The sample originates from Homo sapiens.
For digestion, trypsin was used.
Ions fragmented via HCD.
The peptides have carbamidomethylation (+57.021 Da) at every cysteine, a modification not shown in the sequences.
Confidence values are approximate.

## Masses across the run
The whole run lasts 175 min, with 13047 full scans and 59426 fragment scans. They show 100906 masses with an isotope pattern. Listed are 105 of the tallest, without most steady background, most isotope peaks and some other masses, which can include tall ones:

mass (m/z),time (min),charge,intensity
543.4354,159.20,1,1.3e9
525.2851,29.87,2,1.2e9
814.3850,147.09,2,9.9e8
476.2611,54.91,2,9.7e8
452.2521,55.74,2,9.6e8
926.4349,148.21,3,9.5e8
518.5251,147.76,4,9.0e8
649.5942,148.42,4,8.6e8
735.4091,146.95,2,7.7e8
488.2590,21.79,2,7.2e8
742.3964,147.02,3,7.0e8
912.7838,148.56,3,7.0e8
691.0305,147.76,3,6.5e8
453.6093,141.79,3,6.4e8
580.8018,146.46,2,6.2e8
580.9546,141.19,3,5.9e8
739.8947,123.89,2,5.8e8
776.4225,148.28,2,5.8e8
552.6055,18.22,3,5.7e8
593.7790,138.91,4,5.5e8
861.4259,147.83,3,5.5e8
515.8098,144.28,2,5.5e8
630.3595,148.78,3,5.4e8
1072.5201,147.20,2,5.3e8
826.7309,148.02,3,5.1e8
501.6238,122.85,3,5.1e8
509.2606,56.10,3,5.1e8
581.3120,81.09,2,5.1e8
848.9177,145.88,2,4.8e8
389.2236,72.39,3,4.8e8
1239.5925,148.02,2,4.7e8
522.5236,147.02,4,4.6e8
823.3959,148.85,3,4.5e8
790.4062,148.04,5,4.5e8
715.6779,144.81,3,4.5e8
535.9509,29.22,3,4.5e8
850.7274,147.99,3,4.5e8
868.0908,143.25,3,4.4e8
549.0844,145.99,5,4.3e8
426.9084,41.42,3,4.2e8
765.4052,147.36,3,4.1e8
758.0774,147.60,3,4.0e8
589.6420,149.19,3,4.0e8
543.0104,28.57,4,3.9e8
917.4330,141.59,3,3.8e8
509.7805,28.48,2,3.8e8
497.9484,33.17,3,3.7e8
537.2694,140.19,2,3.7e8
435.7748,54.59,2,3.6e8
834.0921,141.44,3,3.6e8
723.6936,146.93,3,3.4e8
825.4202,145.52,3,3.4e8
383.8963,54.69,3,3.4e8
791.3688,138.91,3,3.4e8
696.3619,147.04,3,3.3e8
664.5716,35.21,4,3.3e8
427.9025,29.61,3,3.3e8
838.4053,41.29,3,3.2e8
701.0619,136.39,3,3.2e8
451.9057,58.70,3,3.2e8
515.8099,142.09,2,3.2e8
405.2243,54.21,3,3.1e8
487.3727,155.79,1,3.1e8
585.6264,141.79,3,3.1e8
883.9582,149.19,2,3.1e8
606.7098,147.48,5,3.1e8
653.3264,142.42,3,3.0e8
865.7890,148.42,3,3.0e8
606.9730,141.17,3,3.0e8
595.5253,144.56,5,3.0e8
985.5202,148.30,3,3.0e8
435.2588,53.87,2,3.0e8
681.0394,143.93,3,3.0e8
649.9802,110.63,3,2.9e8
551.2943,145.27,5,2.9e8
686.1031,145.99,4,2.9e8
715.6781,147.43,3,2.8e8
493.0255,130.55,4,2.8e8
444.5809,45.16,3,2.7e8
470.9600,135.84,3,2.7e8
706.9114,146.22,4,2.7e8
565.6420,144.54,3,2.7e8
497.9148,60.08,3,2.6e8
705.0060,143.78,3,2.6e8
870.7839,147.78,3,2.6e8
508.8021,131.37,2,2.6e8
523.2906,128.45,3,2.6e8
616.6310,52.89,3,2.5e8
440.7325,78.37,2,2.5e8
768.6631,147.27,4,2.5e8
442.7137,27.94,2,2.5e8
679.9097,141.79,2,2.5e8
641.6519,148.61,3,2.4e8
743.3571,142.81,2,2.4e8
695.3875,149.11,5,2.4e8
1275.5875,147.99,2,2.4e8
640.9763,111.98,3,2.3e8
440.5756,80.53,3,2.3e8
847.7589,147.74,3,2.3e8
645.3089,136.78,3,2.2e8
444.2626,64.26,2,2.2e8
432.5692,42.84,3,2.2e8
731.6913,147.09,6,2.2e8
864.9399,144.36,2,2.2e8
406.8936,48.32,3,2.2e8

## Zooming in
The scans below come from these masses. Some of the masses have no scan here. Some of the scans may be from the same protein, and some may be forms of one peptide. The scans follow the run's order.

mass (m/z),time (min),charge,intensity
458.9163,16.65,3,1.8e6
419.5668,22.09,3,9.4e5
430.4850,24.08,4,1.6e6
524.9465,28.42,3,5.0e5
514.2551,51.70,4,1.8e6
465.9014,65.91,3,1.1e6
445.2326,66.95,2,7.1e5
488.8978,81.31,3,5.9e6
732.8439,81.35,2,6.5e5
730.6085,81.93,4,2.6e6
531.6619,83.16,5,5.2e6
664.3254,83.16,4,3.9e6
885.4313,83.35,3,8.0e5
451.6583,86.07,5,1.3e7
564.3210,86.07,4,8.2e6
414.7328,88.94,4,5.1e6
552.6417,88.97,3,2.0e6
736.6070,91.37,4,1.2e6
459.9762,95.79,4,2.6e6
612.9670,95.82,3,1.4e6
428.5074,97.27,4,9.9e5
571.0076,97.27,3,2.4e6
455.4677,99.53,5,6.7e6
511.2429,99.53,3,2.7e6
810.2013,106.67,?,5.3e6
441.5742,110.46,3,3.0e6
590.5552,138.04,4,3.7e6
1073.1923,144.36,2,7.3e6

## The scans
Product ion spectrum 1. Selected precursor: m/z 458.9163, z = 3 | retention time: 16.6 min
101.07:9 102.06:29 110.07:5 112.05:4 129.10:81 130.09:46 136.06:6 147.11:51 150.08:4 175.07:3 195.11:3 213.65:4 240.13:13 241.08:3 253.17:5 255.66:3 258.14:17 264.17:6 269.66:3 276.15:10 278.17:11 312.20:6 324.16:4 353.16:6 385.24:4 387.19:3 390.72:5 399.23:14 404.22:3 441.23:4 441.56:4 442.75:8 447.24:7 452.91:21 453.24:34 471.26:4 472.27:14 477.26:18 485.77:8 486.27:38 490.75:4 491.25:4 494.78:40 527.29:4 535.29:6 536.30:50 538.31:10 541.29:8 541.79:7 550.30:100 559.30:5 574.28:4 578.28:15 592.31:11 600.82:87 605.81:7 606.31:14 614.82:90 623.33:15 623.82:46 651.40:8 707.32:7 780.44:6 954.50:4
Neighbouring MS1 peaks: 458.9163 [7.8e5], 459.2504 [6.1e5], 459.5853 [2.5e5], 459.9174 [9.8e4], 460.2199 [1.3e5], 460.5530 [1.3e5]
Fragment matches: Imm-Q 101.07 | Imm-E 102.06 | y1-H2O 129.10 | y1-NH3 130.09 | y1 147.11 | int(SS) 175.07 | b3^2 213.65 | b2-NH3 253.17 | y2-H2O 258.14 | b4-NH3^2 269.66 | y2 276.15 | b4^2 278.17 | y3-NH3 387.19 | b6-NH3^2 390.72 | b6^2 399.23 | y3 404.22 | b7^2 442.75 | parent-H2O^3 452.91 | parent-NH3^3 453.24 | b8-H2O^2 477.26 | b8^2 486.27 | y4 491.25 | b4-NH3 538.31 | b9-H2O^2 541.29 | b9-NH3^2 541.79 | b9^2 550.30 | y5 578.28 | b10-H2O^2 605.81 | b10-NH3^2 606.31 | b10^2 614.82 | b5-NH3 651.40 | y6 707.32 | b6-NH3 780.44 | b8-NH3 954.50
Candidate: LRRELESSQEK - 0.99
Source protein: Neuron navigator 1 (NAV1, Q8NEY1)

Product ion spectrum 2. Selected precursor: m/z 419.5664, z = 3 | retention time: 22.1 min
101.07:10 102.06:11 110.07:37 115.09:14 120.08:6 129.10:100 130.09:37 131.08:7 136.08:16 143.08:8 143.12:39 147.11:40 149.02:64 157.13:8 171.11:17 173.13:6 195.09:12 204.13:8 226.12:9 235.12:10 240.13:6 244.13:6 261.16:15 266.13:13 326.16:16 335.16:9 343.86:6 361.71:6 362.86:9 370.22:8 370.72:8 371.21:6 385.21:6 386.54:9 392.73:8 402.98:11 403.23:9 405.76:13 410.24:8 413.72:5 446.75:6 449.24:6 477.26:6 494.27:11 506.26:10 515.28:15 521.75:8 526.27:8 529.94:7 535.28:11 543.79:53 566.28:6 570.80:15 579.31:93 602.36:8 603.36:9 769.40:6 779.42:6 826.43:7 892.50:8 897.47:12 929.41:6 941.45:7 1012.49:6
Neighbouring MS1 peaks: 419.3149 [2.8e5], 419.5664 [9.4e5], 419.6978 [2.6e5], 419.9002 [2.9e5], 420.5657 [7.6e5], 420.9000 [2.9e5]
Fragment matches: Imm-Q 101.07 | Imm-H 110.07 | Imm-F 120.08 | y1-H2O 129.10 | y1-NH3 130.09 | y2^2 131.08 | a2 143.12 | y1 147.11 | b2 171.11 | int(GH) 195.09 | y2-NH3 244.13 | y2 261.16 | int(AGH) 266.13 | y8^3 343.86 | y9^3 362.86 | y10^3 386.54 | y7^2 446.75 | y8^2 515.28 | y9-NH3^2 535.28 | y9^2 543.79 | y10-NH3^2 570.80 | y10^2 579.31 | y6 779.42 | y7 892.50
Candidate: VAGHLRSFQNK - 0.99
Source protein: Replication protein A 32 kDa subunit (RPA2, P15927)

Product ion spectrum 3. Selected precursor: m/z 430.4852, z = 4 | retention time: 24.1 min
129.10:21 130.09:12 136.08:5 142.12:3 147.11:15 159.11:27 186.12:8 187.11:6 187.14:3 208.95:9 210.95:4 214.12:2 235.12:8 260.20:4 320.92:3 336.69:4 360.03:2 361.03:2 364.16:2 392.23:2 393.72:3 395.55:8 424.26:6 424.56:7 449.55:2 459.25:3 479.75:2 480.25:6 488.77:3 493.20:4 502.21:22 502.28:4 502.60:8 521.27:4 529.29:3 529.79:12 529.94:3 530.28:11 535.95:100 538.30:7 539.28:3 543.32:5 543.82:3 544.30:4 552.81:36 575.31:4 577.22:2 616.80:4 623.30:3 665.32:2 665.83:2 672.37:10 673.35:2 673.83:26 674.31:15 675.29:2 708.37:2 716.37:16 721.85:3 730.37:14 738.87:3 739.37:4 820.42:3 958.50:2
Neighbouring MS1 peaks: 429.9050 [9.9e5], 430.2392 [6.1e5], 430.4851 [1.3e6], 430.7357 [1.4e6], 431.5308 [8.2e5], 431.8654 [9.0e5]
Fragment matches: y1-H2O 129.10 | y1-NH3 130.09 | Imm-Y 136.08 | y1 147.11 | a2 187.14 | y2 260.20 | y11^3 459.25 | y8-H2O^2 479.75 | y8-NH3^2 480.25 | y8^2 488.77 | y13^3 535.95 | y9-NH3^2 544.30 | y9^2 552.81 | b11^2 673.35 | int(PEGYNL) 674.31 | b12-NH3^2 721.85 | b12^2 730.37 | y7 820.42 | y8-H2O 958.50
Candidate: ITERDKRPEGYNLK - 0.99
Source protein: Serine/threonine-protein phosphatase 2A 55 kDa regulatory subunit B gamma isoform (PPP2R2C, Q9Y2T4)

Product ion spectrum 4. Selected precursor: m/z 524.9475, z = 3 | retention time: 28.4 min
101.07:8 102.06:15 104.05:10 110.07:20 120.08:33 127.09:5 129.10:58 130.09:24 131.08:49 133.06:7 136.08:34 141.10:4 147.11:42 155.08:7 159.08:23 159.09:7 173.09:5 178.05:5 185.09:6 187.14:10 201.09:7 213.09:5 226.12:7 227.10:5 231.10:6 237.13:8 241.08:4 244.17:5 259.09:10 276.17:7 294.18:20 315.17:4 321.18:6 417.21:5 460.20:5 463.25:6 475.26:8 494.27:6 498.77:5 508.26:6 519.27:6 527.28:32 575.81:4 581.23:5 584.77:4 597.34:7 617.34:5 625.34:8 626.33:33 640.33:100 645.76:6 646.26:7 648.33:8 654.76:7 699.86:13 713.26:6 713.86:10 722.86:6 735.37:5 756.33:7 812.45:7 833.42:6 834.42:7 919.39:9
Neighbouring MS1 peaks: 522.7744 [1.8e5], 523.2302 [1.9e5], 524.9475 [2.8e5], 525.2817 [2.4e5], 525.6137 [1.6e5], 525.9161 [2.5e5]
Fragment matches: Imm-Q 101.07 | Imm-E 102.06 | Imm-F 120.08 | y1-H2O 129.10 | y1-NH3 130.09 | y1 147.11 | int(AGP) 226.12 | y2-H2O 276.17 | y2 294.18 | b5^2 321.18 | b8^2 463.25 | b9^2 498.77 | parent-NH3^3 519.27 | b10^2 527.28 | b11^2 575.81 | b12^2 640.33 | y6 648.33 | y13-H2O^2 699.86 | b13^2 713.86
Candidate: RRAQEQGVAGPEFK - 0.90
Source protein: Kinesin-like protein KIF21B (KIF21B, O75037)

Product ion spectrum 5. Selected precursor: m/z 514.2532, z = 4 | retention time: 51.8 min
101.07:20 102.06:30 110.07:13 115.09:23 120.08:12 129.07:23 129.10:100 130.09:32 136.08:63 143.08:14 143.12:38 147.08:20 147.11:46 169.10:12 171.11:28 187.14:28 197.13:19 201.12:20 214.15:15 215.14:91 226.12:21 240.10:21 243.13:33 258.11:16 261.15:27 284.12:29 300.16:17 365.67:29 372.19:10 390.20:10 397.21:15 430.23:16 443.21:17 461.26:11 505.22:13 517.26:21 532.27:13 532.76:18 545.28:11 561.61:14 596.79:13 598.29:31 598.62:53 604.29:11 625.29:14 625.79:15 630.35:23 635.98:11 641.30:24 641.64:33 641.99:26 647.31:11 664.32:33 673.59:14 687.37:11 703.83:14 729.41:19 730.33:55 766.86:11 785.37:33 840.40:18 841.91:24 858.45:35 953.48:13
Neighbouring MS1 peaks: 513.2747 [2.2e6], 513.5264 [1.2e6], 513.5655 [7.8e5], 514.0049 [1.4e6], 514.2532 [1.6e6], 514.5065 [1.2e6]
Fragment matches: Imm-Q 101.07 | Imm-E 102.06 | y1-H2O 129.10 | y1-NH3 130.09 | Imm-Y 136.08 | y1 147.11 | a2 215.14 | b2 243.13 | y2 261.15 | y6^2 365.67 | y3-H2O 372.19 | y3 390.20 | y4 505.22 | b8-NH3^2 532.27 | b8-NH3^2+i 532.76 | y13^3 561.61 | b14^3 598.29 | b14^3+i 598.62 | y14^3 604.29 | y15^3 647.31 | y11^2 703.83 | y6 730.33 | y12^2 785.37 | y13^2 841.91
Candidate: LEQLYNRYKDPQDENK via the M+1 peak - 0.95
Source protein: DCN1-like protein 1 (DCUN1D1, Q96GG9)

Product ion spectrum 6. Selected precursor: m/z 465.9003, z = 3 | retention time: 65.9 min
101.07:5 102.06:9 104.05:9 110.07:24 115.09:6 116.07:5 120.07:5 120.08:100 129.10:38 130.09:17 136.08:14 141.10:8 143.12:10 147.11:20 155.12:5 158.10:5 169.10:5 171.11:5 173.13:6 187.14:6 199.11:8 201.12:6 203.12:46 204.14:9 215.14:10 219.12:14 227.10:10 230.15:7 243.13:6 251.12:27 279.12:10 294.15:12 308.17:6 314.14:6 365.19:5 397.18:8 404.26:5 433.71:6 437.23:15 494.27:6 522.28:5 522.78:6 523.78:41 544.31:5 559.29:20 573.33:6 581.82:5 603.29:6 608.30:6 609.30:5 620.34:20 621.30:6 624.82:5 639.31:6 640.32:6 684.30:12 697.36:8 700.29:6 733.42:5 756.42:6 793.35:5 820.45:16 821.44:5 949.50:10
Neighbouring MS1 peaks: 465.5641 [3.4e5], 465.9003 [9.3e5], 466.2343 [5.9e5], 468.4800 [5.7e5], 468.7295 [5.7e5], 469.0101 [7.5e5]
Fragment matches: Imm-E 102.06 | Imm-M 104.05 | Imm-F 120.08 | y1-H2O 129.10 | y1-NH3 130.09 | int(AP-CO) 141.10 | y1 147.11 | int(AP) 169.10 | int(SL-CO) 173.13 | int(PE-CO) 199.11 | int(SL) 201.12 | int(PE) 227.10 | a2 251.12 | b2 279.12 | int(PES) 314.14 | y3 404.26 | y9^2 523.78 | y10^2 559.29 | y5 620.34 | y11^2 624.82 | y6 733.42 | y7 820.45 | y8 949.50
Candidate: FMAPESLSETRK - 0.99
Source protein: Calcium/calmodulin-dependent protein kinase kinase 2 (CAMKK2, Q96RR4)

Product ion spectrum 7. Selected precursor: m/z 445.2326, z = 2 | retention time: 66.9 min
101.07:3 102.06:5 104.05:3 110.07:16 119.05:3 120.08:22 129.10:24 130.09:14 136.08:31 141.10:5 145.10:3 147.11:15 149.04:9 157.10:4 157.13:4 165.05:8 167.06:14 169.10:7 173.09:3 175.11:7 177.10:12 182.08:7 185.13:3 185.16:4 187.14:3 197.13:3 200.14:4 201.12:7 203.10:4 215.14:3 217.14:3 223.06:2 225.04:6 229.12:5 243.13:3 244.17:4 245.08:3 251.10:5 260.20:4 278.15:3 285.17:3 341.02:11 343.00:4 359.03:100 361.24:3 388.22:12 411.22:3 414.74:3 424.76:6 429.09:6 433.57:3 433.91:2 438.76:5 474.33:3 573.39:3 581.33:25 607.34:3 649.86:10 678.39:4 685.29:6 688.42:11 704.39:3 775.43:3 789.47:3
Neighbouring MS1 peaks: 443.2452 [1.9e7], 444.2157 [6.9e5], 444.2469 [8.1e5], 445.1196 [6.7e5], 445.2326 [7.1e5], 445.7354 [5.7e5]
Fragment matches: a1 102.06 | y1-H2O 129.10 | y1-NH3 130.09 | y1 147.11 | y2 260.20 | y3 361.24 | y4 474.33
Candidate: EGDNITLK - 0.75
Source protein: CD166 antigen (ALCAM, Q13740), if the peptide is right

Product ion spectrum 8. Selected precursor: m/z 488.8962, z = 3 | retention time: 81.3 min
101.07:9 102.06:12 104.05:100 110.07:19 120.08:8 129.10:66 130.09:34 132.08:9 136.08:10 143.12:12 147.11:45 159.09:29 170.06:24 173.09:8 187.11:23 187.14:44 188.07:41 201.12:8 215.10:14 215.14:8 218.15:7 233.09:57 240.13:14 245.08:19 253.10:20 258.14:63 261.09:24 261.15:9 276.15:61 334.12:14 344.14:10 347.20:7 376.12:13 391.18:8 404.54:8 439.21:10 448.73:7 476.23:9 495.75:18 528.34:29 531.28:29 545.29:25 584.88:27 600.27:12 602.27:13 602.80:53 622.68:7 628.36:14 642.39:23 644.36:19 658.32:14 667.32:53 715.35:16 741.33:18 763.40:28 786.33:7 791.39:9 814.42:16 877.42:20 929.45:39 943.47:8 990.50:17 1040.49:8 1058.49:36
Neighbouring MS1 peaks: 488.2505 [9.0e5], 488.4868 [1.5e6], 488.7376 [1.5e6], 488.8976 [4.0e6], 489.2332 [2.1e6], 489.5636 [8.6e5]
Fragment matches: Imm-Q 101.07 | Imm-E 102.06 | Imm-M 104.05 | y1-H2O 129.10 | y1-NH3 130.09 | y1 147.11 | int(DV-CO) 187.11 | int(DV) 215.10 | a2 233.09 | int(ED) 245.08 | y2-H2O 258.14 | b2 261.09 | y2 276.15 | int(EDV) 344.14 | b3 376.12 | y3 391.18 | y7^2 439.21 | y8^2 495.75 | y9^2 545.29 | y10^2 602.80 | y11-H2O^2 658.32 | y11^2 667.32 | y7 877.42 | y8 990.50
Candidate: MEDVIARMQDEK - 0.99
Source protein: Regulator of G-protein signaling 7 (RGS7, P49802)

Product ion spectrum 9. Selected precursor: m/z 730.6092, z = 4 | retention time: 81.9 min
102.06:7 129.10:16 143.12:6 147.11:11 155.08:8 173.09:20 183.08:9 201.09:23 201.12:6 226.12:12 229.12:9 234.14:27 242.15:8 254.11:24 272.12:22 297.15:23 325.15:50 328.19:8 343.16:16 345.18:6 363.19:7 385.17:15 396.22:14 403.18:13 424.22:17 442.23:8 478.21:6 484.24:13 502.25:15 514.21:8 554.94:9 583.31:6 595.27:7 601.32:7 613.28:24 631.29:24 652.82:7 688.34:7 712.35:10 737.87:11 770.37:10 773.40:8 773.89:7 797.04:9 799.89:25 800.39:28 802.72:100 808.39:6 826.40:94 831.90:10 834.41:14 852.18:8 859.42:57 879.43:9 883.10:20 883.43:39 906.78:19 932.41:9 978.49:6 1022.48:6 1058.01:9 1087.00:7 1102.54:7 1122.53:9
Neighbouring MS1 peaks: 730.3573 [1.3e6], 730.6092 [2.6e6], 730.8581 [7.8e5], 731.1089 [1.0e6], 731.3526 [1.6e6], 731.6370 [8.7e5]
Fragment matches: a1 102.06 | y1-H2O 129.10 | y1 147.11 | a2 173.09 | b2-H2O 183.08 | b2 201.09 | int(EV-CO) 201.12 | int(EV) 229.12 | y2 234.14 | int(AAV) 242.15 | b3-H2O 254.11 | b3 272.12 | b4-H2O 325.15 | b4 343.16 | y3-H2O 345.18 | y3 363.19 | b5-H2O 424.22 | b5 442.23 | y4 478.21 | y22^3 770.37 | y15^2 799.89 | y15^2+i 800.39 | y23^3 802.72 | y24^3 826.40 | y25^3 859.42 | y26^3 883.10 | y26^3+i 883.43 | y27^3 906.78 | y8 932.41
Candidate: EAAAVAPPERGVGN[Deamidated]GRAPDVAPEEVDESK via the M+1 peak - 0.85
Source protein: Neurabin-2 (PPP1R9B, Q96SB3)

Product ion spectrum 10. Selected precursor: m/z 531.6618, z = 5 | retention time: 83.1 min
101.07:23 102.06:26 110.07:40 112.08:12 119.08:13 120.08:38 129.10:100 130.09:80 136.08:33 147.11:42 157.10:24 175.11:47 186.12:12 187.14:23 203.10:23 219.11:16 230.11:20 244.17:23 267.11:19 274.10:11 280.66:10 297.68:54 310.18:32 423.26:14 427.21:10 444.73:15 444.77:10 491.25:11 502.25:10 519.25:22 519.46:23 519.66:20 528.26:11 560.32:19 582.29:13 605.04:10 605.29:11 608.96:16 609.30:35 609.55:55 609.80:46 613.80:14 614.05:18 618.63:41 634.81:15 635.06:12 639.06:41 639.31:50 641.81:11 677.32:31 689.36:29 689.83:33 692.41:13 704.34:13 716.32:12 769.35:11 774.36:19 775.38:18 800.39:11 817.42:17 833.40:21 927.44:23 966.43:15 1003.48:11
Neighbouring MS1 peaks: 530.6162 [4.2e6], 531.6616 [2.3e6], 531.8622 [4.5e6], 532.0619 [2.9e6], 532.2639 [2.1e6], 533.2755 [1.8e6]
Fragment matches: Imm-Q 101.07 | Imm-E 102.06 | Imm-H 110.07 | Imm-F 120.08 | y1-H2O 129.10 | y1-NH3 130.09 | Imm-Y 136.08 | y1 147.11 | a2 175.11 | b2 203.10 | y4^2 280.66 | y2 310.18 | y3 423.26 | y7^2 444.73 | y20^5 491.25 | y8^2 502.25 | parent-NH3^5 528.26 | y4 560.32 | y15^3 618.63 | y5 689.36 | y17^3 704.34 | y19^3 775.38 | y6-NH3 800.39 | y6 817.42 | y15^2 927.44 | y8 1003.48
Candidate: TTQNVKEPGRYTFEDAQEHIYK - 0.99
Source protein: Regulator of G-protein signaling 7 (RGS7, P49802)

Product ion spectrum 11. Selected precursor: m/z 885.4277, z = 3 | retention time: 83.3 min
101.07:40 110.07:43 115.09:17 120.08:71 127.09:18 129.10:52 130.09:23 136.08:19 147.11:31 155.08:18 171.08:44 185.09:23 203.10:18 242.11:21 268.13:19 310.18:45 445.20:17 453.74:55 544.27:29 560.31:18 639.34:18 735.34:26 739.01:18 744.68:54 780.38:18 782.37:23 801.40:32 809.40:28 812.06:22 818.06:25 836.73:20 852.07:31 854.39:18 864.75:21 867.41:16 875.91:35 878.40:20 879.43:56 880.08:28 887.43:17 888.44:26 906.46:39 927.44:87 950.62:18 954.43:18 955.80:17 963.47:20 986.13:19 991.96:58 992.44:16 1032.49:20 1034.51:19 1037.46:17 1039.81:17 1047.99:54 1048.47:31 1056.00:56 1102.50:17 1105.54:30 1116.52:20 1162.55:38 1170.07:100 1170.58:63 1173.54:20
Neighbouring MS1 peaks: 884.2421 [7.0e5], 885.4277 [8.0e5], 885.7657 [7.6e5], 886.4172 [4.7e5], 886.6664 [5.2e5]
Same neutral mass as scan 10, in a different charge state and at about the same time. Shared peaks include that scan's b2, y1, y2, y4 and y15^2.
Fragment matches: Imm-Q 101.07 | Imm-H 110.07 | Imm-F 120.08 | int(PG-CO) 127.09 | y1-H2O 129.10 | y1-NH3 130.09 | Imm-Y 136.08 | y1 147.11 | int(PG) 155.08 | b2-H2O 185.09 | b2 203.10 | y2 310.18 | b4 445.20 | b5 544.27 | y4 560.31 | b7 801.40 | y20^3 818.06 | parent-H2O^3 879.43 | y7 888.44 | y15^2 927.44 | y16^2 991.96 | b18^2 1047.99 | y17^2 1056.00 | y18^2 1105.54 | b19^2 1116.52 | y19^2 1162.55
Candidate: TTQNVKEPGRYTFEDAQEHIYK - 0.99
Source protein: Regulator of G-protein signaling 7 (RGS7, P49802)

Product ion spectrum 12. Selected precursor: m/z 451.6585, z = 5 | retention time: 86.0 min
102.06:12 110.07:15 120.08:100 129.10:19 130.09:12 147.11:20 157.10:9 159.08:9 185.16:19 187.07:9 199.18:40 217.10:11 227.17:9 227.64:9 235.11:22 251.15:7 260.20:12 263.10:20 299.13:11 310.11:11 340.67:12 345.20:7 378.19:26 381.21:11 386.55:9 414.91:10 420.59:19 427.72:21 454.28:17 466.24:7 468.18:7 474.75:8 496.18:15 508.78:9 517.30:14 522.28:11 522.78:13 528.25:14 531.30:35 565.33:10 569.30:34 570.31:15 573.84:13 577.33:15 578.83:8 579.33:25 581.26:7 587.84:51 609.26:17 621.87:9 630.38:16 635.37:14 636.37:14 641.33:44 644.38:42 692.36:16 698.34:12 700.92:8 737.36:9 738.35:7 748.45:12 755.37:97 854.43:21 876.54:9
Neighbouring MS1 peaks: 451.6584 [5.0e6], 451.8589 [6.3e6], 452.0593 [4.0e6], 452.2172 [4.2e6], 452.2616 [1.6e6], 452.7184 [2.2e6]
Fragment matches: Imm-E 102.06 | Imm-H 110.07 | y1-H2O 129.10 | y1-NH3 130.09 | y1 147.11 | int(VG) 157.10 | int(GE-CO) 159.08 | int(GE) 187.07 | a2 199.18 | b2 227.17 | y4^2 227.64 | int(IH) 251.15 | y2 260.20 | int(PSN) 299.13 | int(DGH) 310.11 | y6-H2O^2 340.67 | y7^2 378.19 | y8^2 427.72 | y4 454.28 | y5 569.30 | b10-H2O^2 578.83 | b10-NH3^2 579.33 | b10^2 587.84 | b5 635.37 | b11^2 644.38 | y6 698.34 | b12^2 700.92 | y7-H2O 737.36 | b6 748.45 | y7 755.37 | y8 854.43 | b7 876.54
Candidate: IIHRDIKPSNLLVGEDGHIK - 0.99
Source protein: Calcium/calmodulin-dependent protein kinase kinase 2 (CAMKK2, Q96RR4)

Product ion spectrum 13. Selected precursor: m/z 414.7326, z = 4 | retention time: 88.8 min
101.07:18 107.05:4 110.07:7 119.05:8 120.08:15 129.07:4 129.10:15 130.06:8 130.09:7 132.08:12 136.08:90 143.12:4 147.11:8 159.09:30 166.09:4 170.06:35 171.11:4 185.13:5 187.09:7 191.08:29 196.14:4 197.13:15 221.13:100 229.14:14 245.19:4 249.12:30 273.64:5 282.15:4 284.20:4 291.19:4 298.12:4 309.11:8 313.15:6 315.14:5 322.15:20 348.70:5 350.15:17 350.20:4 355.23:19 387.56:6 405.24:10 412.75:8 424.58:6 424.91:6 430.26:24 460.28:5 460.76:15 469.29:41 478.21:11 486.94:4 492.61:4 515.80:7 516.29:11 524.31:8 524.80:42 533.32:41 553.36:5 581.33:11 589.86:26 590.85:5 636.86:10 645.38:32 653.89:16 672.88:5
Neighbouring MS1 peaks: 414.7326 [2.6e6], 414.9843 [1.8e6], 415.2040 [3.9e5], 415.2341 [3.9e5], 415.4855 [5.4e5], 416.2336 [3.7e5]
Fragment matches: Imm-Q 101.07 | Imm-H 110.07 | y1-H2O 129.10 | y1-NH3 130.09 | Imm-Y 136.08 | y1 147.11 | Imm-W 159.09 | int(WQ) 315.14 | a2 322.15 | b2 350.15 | y5^2 355.23 | y6^2 412.75 | y7-H2O^2 460.28 | y7^2 469.29 | b3 478.21 | y8-H2O^2 524.31 | y8-NH3^2 524.80 | y8^2 533.32 | y4 553.36 | y9^2 589.86 | y10-NH3^2 645.38 | y10^2 653.89
Candidate: YWQIQLDRHRLK - 0.99
Source protein: Regulator of G-protein signaling 7 (RGS7, P49802)

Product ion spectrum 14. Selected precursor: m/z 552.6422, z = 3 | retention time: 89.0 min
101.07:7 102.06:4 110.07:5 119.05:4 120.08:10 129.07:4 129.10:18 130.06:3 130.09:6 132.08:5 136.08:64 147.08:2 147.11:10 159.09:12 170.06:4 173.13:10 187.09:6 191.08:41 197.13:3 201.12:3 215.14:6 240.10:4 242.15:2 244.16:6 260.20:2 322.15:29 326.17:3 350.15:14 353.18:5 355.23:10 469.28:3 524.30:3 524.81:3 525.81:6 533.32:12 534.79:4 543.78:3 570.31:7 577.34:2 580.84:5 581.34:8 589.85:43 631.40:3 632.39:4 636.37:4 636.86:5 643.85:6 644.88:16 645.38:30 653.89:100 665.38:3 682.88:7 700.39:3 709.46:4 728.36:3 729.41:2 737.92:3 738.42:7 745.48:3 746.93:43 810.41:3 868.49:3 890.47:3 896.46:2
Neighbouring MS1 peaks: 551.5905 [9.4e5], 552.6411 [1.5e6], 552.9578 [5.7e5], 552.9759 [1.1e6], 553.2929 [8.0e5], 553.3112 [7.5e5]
The same neutral mass as scan 13, in a different charge state and at about the same time. Recurring here: scan 13's b2, y1, y5^2, y8^2, y9^2 and y10^2.
Fragment matches: Imm-Q 101.07 | Imm-H 110.07 | y1-H2O 129.10 | y1-NH3 130.09 | Imm-Y 136.08 | y1 147.11 | Imm-W 159.09 | int(QI) 242.15 | y2 260.20 | a2 322.15 | b2 350.15 | y5^2 355.23 | y8-NH3^2 524.81 | y8^2 533.32 | y9^2 589.85 | y10-H2O^2 644.88 | y10-NH3^2 645.38 | y10^2 653.89 | y5 709.46 | y11-H2O^2 737.92 | y11-NH3^2 738.42 | y11^2 746.93
Candidate: YWQIQLDRHRLK - 0.99
Source protein: Regulator of G-protein signaling 7 (RGS7, P49802)

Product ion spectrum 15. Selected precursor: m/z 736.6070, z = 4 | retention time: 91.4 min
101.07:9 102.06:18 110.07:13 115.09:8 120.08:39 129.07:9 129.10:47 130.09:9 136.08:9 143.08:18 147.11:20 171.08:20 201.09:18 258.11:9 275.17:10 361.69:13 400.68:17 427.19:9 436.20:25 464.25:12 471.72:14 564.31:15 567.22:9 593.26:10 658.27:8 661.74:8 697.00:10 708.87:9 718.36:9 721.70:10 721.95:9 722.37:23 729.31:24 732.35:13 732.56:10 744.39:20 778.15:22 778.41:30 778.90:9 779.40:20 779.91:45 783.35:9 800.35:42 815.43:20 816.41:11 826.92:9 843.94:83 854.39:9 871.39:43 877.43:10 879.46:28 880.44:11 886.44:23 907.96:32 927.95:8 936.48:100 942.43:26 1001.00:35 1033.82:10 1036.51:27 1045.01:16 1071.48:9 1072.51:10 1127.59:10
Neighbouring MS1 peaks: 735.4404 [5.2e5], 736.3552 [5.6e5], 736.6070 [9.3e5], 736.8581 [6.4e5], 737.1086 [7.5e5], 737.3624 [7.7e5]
Fragment matches: Imm-Q 101.07 | Imm-E 102.06 | int(AA-CO) 115.09 | int(GA) 129.07 | y1-H2O 129.10 | y1-NH3 130.09 | int(AA) 143.08 | y1 147.11 | int(AE) 201.09 | int(DAA) 258.11 | y2 275.17 | b10^2 400.68 | b11-H2O^2 427.19 | b11^2 436.20 | b12^2 471.72 | b15^2 593.26 | b8 658.27 | y12^2 708.87 | b9 729.31 | y13^2 744.39 | y14^2 779.91 | b10 800.35 | y15^2 815.43 | y16^2 843.94 | b11 871.39 | y17^2 879.46 | y18^2 907.96 | y19^2 936.48 | b12 942.43 | y20^2 1001.00 | y21^2 1036.51 | b13 1071.48
Candidate: KEGGGGGDAAAAEGGAGAAASRALQQCGQLQK via the M+1 peak - 0.90
Source protein: Kinase suppressor of Ras 1 (KSR1, Q8IVT5)

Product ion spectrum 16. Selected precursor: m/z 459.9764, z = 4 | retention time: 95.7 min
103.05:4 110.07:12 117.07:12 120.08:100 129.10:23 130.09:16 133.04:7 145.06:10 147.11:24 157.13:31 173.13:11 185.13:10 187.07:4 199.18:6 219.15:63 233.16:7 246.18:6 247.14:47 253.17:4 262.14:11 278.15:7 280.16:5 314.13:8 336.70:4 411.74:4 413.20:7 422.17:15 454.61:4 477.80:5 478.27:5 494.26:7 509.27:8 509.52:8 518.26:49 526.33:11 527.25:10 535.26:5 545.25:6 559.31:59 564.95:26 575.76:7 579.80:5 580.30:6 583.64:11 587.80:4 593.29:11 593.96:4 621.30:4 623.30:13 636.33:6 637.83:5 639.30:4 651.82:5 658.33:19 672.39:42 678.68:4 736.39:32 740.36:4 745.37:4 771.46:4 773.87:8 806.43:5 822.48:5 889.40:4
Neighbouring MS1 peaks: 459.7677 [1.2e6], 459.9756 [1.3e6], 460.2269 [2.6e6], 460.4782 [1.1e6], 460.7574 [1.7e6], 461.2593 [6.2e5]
Fragment matches: a2 117.07 | y1-H2O 129.10 | y1-NH3 130.09 | Imm-C(cam) 133.04 | b2 145.06 | y1 147.11 | y2 262.14 | y3 422.17 | y9^2 518.26 | y13^3 527.25 | y4 535.26 | int(RLCD) 545.25 | y14^3 564.95 | y10^2 575.76 | y15^3 593.96 | b12^2 651.82
Candidate: GSLRLCDMRAAALCDK - 0.99
Source protein: Serine/threonine-protein phosphatase 2A 55 kDa regulatory subunit B gamma isoform (PPP2R2C, Q9Y2T4)

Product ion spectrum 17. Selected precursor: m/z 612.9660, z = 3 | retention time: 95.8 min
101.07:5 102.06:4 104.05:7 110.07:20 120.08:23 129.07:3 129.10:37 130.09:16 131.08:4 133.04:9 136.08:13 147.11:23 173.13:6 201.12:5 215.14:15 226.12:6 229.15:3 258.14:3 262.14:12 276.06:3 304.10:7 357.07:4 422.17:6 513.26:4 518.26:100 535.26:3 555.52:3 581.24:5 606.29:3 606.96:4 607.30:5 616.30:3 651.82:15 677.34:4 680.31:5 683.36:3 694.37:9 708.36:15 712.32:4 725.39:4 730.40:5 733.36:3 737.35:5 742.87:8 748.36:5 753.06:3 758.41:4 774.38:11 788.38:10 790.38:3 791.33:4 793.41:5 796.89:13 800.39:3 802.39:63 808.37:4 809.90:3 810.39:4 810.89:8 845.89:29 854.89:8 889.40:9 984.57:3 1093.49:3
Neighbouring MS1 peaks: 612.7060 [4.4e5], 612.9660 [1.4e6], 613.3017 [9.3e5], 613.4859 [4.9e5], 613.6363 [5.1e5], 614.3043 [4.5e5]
The same neutral mass as scan 16, in a different charge state and at about the same time. Shared peaks include that scan's b12^2, y1, y2, y3, y4 and y9^2.
Fragment matches: Imm-M 104.05 | y1-H2O 129.10 | y1-NH3 130.09 | Imm-C(cam) 133.04 | y1 147.11 | int(SL-CO) 173.13 | int(SL) 201.12 | b3 258.14 | y2 262.14 | int(CD) 276.06 | y3 422.17 | y9^2 518.26 | y4 535.26 | y5 606.29 | parent-H2O^3 606.96 | parent-NH3^3 607.30 | b11^2 616.30 | b12^2 651.82 | b13^2 708.36 | y7 748.36 | b14^2 788.38 | y13^2 790.38 | b7 802.39 | b15^2 845.89
Candidate: GSLRLCDMRAAALCDK - 0.99
Source protein: Serine/threonine-protein phosphatase 2A 55 kDa regulatory subunit B gamma isoform (PPP2R2C, Q9Y2T4)

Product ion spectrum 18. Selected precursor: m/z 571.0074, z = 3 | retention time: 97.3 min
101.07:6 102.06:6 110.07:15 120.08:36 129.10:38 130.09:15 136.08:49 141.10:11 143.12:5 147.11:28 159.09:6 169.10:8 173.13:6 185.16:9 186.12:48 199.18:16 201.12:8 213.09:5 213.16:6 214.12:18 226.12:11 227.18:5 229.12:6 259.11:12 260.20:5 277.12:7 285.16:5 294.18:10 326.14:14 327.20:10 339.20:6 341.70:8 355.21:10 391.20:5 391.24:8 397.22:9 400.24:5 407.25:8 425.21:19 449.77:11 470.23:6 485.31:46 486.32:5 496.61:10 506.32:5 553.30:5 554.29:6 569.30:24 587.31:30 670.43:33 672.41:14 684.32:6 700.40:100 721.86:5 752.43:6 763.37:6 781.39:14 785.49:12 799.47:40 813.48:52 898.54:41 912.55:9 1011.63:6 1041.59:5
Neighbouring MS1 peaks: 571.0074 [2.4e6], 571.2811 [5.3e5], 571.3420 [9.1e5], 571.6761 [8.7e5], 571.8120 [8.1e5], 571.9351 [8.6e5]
Fragment matches: Imm-Q 101.07 | Imm-E 102.06 | y1-H2O 129.10 | y1-NH3 130.09 | y1 147.11 | int(SL-CO) 173.13 | int(IV-CO) 185.16 | int(GK) 186.12 | int(LI-CO) 199.18 | int(SL) 201.12 | int(IV) 213.16 | int(PQ) 226.12 | int(LI) 227.18 | int(VE) 229.12 | y2 260.20 | b5-H2O^2 285.16 | y6-NH3^2 327.20 | int(PQI) 339.20 | b6-H2O^2 341.70 | y7^2 400.24 | b7^2 407.25 | y8^2 449.77 | y4 485.31 | y9^2 506.32 | b5-H2O 569.30 | b5 587.31 | y6 670.43 | a6 672.41 | b6 700.40 | a7 785.49 | y7 799.47 | b7 813.48 | y8 898.54 | b8 912.55 | b9 1041.59
Candidate: RESLTLIVEGKPQIK - 0.99
Source protein: CD166 antigen (ALCAM, Q13740)

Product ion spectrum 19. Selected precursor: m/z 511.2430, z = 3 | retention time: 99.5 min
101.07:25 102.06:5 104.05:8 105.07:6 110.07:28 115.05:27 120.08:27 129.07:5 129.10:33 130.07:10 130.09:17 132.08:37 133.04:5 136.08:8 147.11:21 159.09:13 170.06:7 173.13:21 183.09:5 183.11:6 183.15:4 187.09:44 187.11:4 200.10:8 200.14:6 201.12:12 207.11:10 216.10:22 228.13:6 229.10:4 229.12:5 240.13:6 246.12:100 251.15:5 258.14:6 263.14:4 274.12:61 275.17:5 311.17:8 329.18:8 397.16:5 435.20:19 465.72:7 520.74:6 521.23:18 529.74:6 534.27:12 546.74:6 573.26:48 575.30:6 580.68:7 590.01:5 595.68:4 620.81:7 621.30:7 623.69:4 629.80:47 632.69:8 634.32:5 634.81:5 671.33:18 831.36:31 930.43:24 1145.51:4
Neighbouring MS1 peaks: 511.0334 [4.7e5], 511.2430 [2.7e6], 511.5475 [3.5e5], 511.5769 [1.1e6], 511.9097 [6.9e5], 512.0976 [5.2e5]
Fragment matches: Imm-Q 101.07 | Imm-H 110.07 | y1-H2O 129.10 | y1-NH3 130.09 | Imm-C(cam) 133.04 | y1 147.11 | Imm-W 159.09 | int(LS-CO) 173.13 | int(LS-H2O) 183.11 | int(QV-CO) 200.14 | int(LS) 201.12 | int(SQ) 216.10 | int(QV) 228.13 | a2 246.12 | y2-NH3 258.14 | b2 274.12 | y2 275.17 | int(LSQ-H2O) 311.17 | int(LSQ) 329.18 | int(VCH) 397.16 | y3 435.20 | y7^2 465.72 | y8-NH3^2 521.23 | y8^2 529.74 | y4 534.27 | y9^2 573.26 | y10^2 629.80 | y5 671.33 | y6 831.36 | y7 930.43 | y9 1145.51
Candidate: SWLSQVCHVCQK - 0.99
Source protein: Kinase suppressor of Ras 1 (KSR1, Q8IVT5)

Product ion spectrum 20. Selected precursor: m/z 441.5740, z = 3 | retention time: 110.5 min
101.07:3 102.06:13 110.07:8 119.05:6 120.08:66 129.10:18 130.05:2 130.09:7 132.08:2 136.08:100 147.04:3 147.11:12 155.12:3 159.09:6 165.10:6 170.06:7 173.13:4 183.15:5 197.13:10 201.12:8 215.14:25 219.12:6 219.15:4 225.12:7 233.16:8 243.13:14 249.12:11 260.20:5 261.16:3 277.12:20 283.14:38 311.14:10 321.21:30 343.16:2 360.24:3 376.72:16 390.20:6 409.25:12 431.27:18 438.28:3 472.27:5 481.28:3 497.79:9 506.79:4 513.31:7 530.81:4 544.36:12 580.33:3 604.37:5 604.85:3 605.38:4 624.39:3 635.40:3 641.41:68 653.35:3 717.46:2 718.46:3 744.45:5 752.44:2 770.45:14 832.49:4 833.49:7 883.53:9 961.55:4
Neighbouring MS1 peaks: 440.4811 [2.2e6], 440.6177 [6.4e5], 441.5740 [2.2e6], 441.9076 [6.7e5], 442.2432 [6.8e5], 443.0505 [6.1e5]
Fragment matches: Imm-E 102.06 | Imm-F 120.08 | y1-H2O 129.10 | y1-NH3 130.09 | Imm-Y 136.08 | y1 147.11 | int(EL-CO) 215.14 | int(EL-H2O) 225.12 | int(EL) 243.13 | int(FE-CO) 249.12 | int(FE) 277.12 | a2 283.14 | b2 311.14 | y6^2 321.21 | y3 360.24 | y7-H2O^2 376.72 | int(FEL) 390.20 | y4 431.27 | y9-H2O^2 497.79 | y9^2 506.79 | y5 544.36 | y10^2 580.33 | y6-NH3 624.39 | y6 641.41 | y7-H2O 752.44 | y7 770.45 | y8 883.53
Candidate: YFELEPLARGK - 0.99
Source protein: ADP-ribosylation factor-like protein 15 (ARL15, Q9NXU5)

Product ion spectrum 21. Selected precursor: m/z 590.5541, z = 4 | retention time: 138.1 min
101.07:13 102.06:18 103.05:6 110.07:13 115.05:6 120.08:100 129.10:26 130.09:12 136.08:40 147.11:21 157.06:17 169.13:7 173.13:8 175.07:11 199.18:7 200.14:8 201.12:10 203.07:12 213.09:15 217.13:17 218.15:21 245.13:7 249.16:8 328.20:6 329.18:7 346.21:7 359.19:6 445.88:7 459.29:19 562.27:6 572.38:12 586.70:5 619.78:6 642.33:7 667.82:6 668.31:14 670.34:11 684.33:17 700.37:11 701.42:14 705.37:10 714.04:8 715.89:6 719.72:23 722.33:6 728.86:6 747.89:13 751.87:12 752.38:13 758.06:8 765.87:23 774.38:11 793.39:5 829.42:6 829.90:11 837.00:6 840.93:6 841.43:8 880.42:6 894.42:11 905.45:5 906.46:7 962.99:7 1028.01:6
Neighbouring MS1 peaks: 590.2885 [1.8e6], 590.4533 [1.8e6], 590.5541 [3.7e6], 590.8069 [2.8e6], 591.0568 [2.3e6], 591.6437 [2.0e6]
Fragment matches: Imm-Q 101.07 | Imm-E 102.06 | Imm-F 120.08 | y1-H2O 129.10 | y1-NH3 130.09 | Imm-Y 136.08 | y1 147.11 | a2 175.07 | y2-H2O 200.14 | y2-NH3 201.12 | b2 203.07 | y2 218.15 | y3-H2O 328.20 | y3-NH3 329.18 | y3 346.21 | y4 459.29 | y5 572.38 | b12^2 684.33 | y6 701.42 | y18^3 719.72 | y19^3 758.06 | b13^2 765.87 | b14^2 829.90 | b15^2 894.42
Candidate: SDSYPRFIRSSAYQELLQAK - 0.99
Source protein: Regulator of G-protein signaling 7 (RGS7, P49802)

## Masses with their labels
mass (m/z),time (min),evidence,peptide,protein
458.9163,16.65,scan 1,LRRELESSQEK,NAV1
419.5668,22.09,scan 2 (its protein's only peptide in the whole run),VAGHLRSFQNK,RPA2 (rests on one peptide)
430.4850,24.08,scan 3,ITERDKRPEGYNLK,PPP2R2C
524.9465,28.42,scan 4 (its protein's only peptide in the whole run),RRAQEQGVAGPEFK,KIF21B (rests on one peptide)
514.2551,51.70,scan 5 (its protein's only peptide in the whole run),LEQLYNRYKDPQDENK via the M+1 peak,DCUN1D1 (rests on one peptide)
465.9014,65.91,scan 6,FMAPESLSETRK,CAMKK2
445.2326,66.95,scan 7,EGDNITLK (uncertain),"ALCAM, if the peptide is right"
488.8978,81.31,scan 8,MEDVIARMQDEK,RGS7
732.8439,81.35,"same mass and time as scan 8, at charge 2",MEDVIARMQDEK,RGS7
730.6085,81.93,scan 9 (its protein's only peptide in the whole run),EAAAVAPPERGVGN[Deamidated]GRAPDVAPEEVDESK via the M+1 peak,PPP1R9B (rests on one peptide)
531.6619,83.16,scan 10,TTQNVKEPGRYTFEDAQEHIYK,RGS7
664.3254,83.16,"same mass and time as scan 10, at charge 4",TTQNVKEPGRYTFEDAQEHIYK,RGS7
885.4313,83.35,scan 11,TTQNVKEPGRYTFEDAQEHIYK,RGS7
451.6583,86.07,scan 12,IIHRDIKPSNLLVGEDGHIK,CAMKK2
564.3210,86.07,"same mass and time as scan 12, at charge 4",IIHRDIKPSNLLVGEDGHIK,CAMKK2
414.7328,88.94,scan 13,YWQIQLDRHRLK,RGS7
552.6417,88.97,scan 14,YWQIQLDRHRLK,RGS7
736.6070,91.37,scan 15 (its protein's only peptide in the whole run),KEGGGGGDAAAAEGGAGAAASRALQQCGQLQK via the M+1 peak,KSR1 (rests on one peptide)
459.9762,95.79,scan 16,GSLRLCDMRAAALCDK,PPP2R2C
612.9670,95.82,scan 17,GSLRLCDMRAAALCDK,PPP2R2C
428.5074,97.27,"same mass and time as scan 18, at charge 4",RESLTLIVEGKPQIK,ALCAM
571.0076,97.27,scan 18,RESLTLIVEGKPQIK,ALCAM
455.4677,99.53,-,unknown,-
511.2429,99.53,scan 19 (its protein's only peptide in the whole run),SWLSQVCHVCQK,KSR1 (rests on one peptide)
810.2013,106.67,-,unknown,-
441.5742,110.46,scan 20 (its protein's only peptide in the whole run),YFELEPLARGK,ARL15 (rests on one peptide)
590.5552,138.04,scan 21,SDSYPRFIRSSAYQELLQAK,RGS7
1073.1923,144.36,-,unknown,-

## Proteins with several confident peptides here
- Scans 3, 16 and 17: 2 peptides of Serine/threonine-protein phosphatase 2A 55 kDa regulatory subunit B gamma isoform (PPP2R2C, Q9Y2T4). These scans cover residues 120-133 and 245-260 of its 447 residues.
- Scans 6 and 12: 2 peptides of Calcium/calmodulin-dependent protein kinase kinase 2 (CAMKK2, Q96RR4). These scans cover residues 308-327 and 353-364 of its 588 residues.
- Scans 8, 10, 11, 13, 14 and 21: 4 peptides of Regulator of G-protein signaling 7 (RGS7, P49802). These scans cover residues 27-38, 264-275, 407-428 and 432-451 of its 495 residues.
- Scans 15 and 19: 2 peptides of Kinase suppressor of Ras 1 (KSR1, Q8IVT5). These scans cover residues 15-46 and 354-365 of its 923 residues.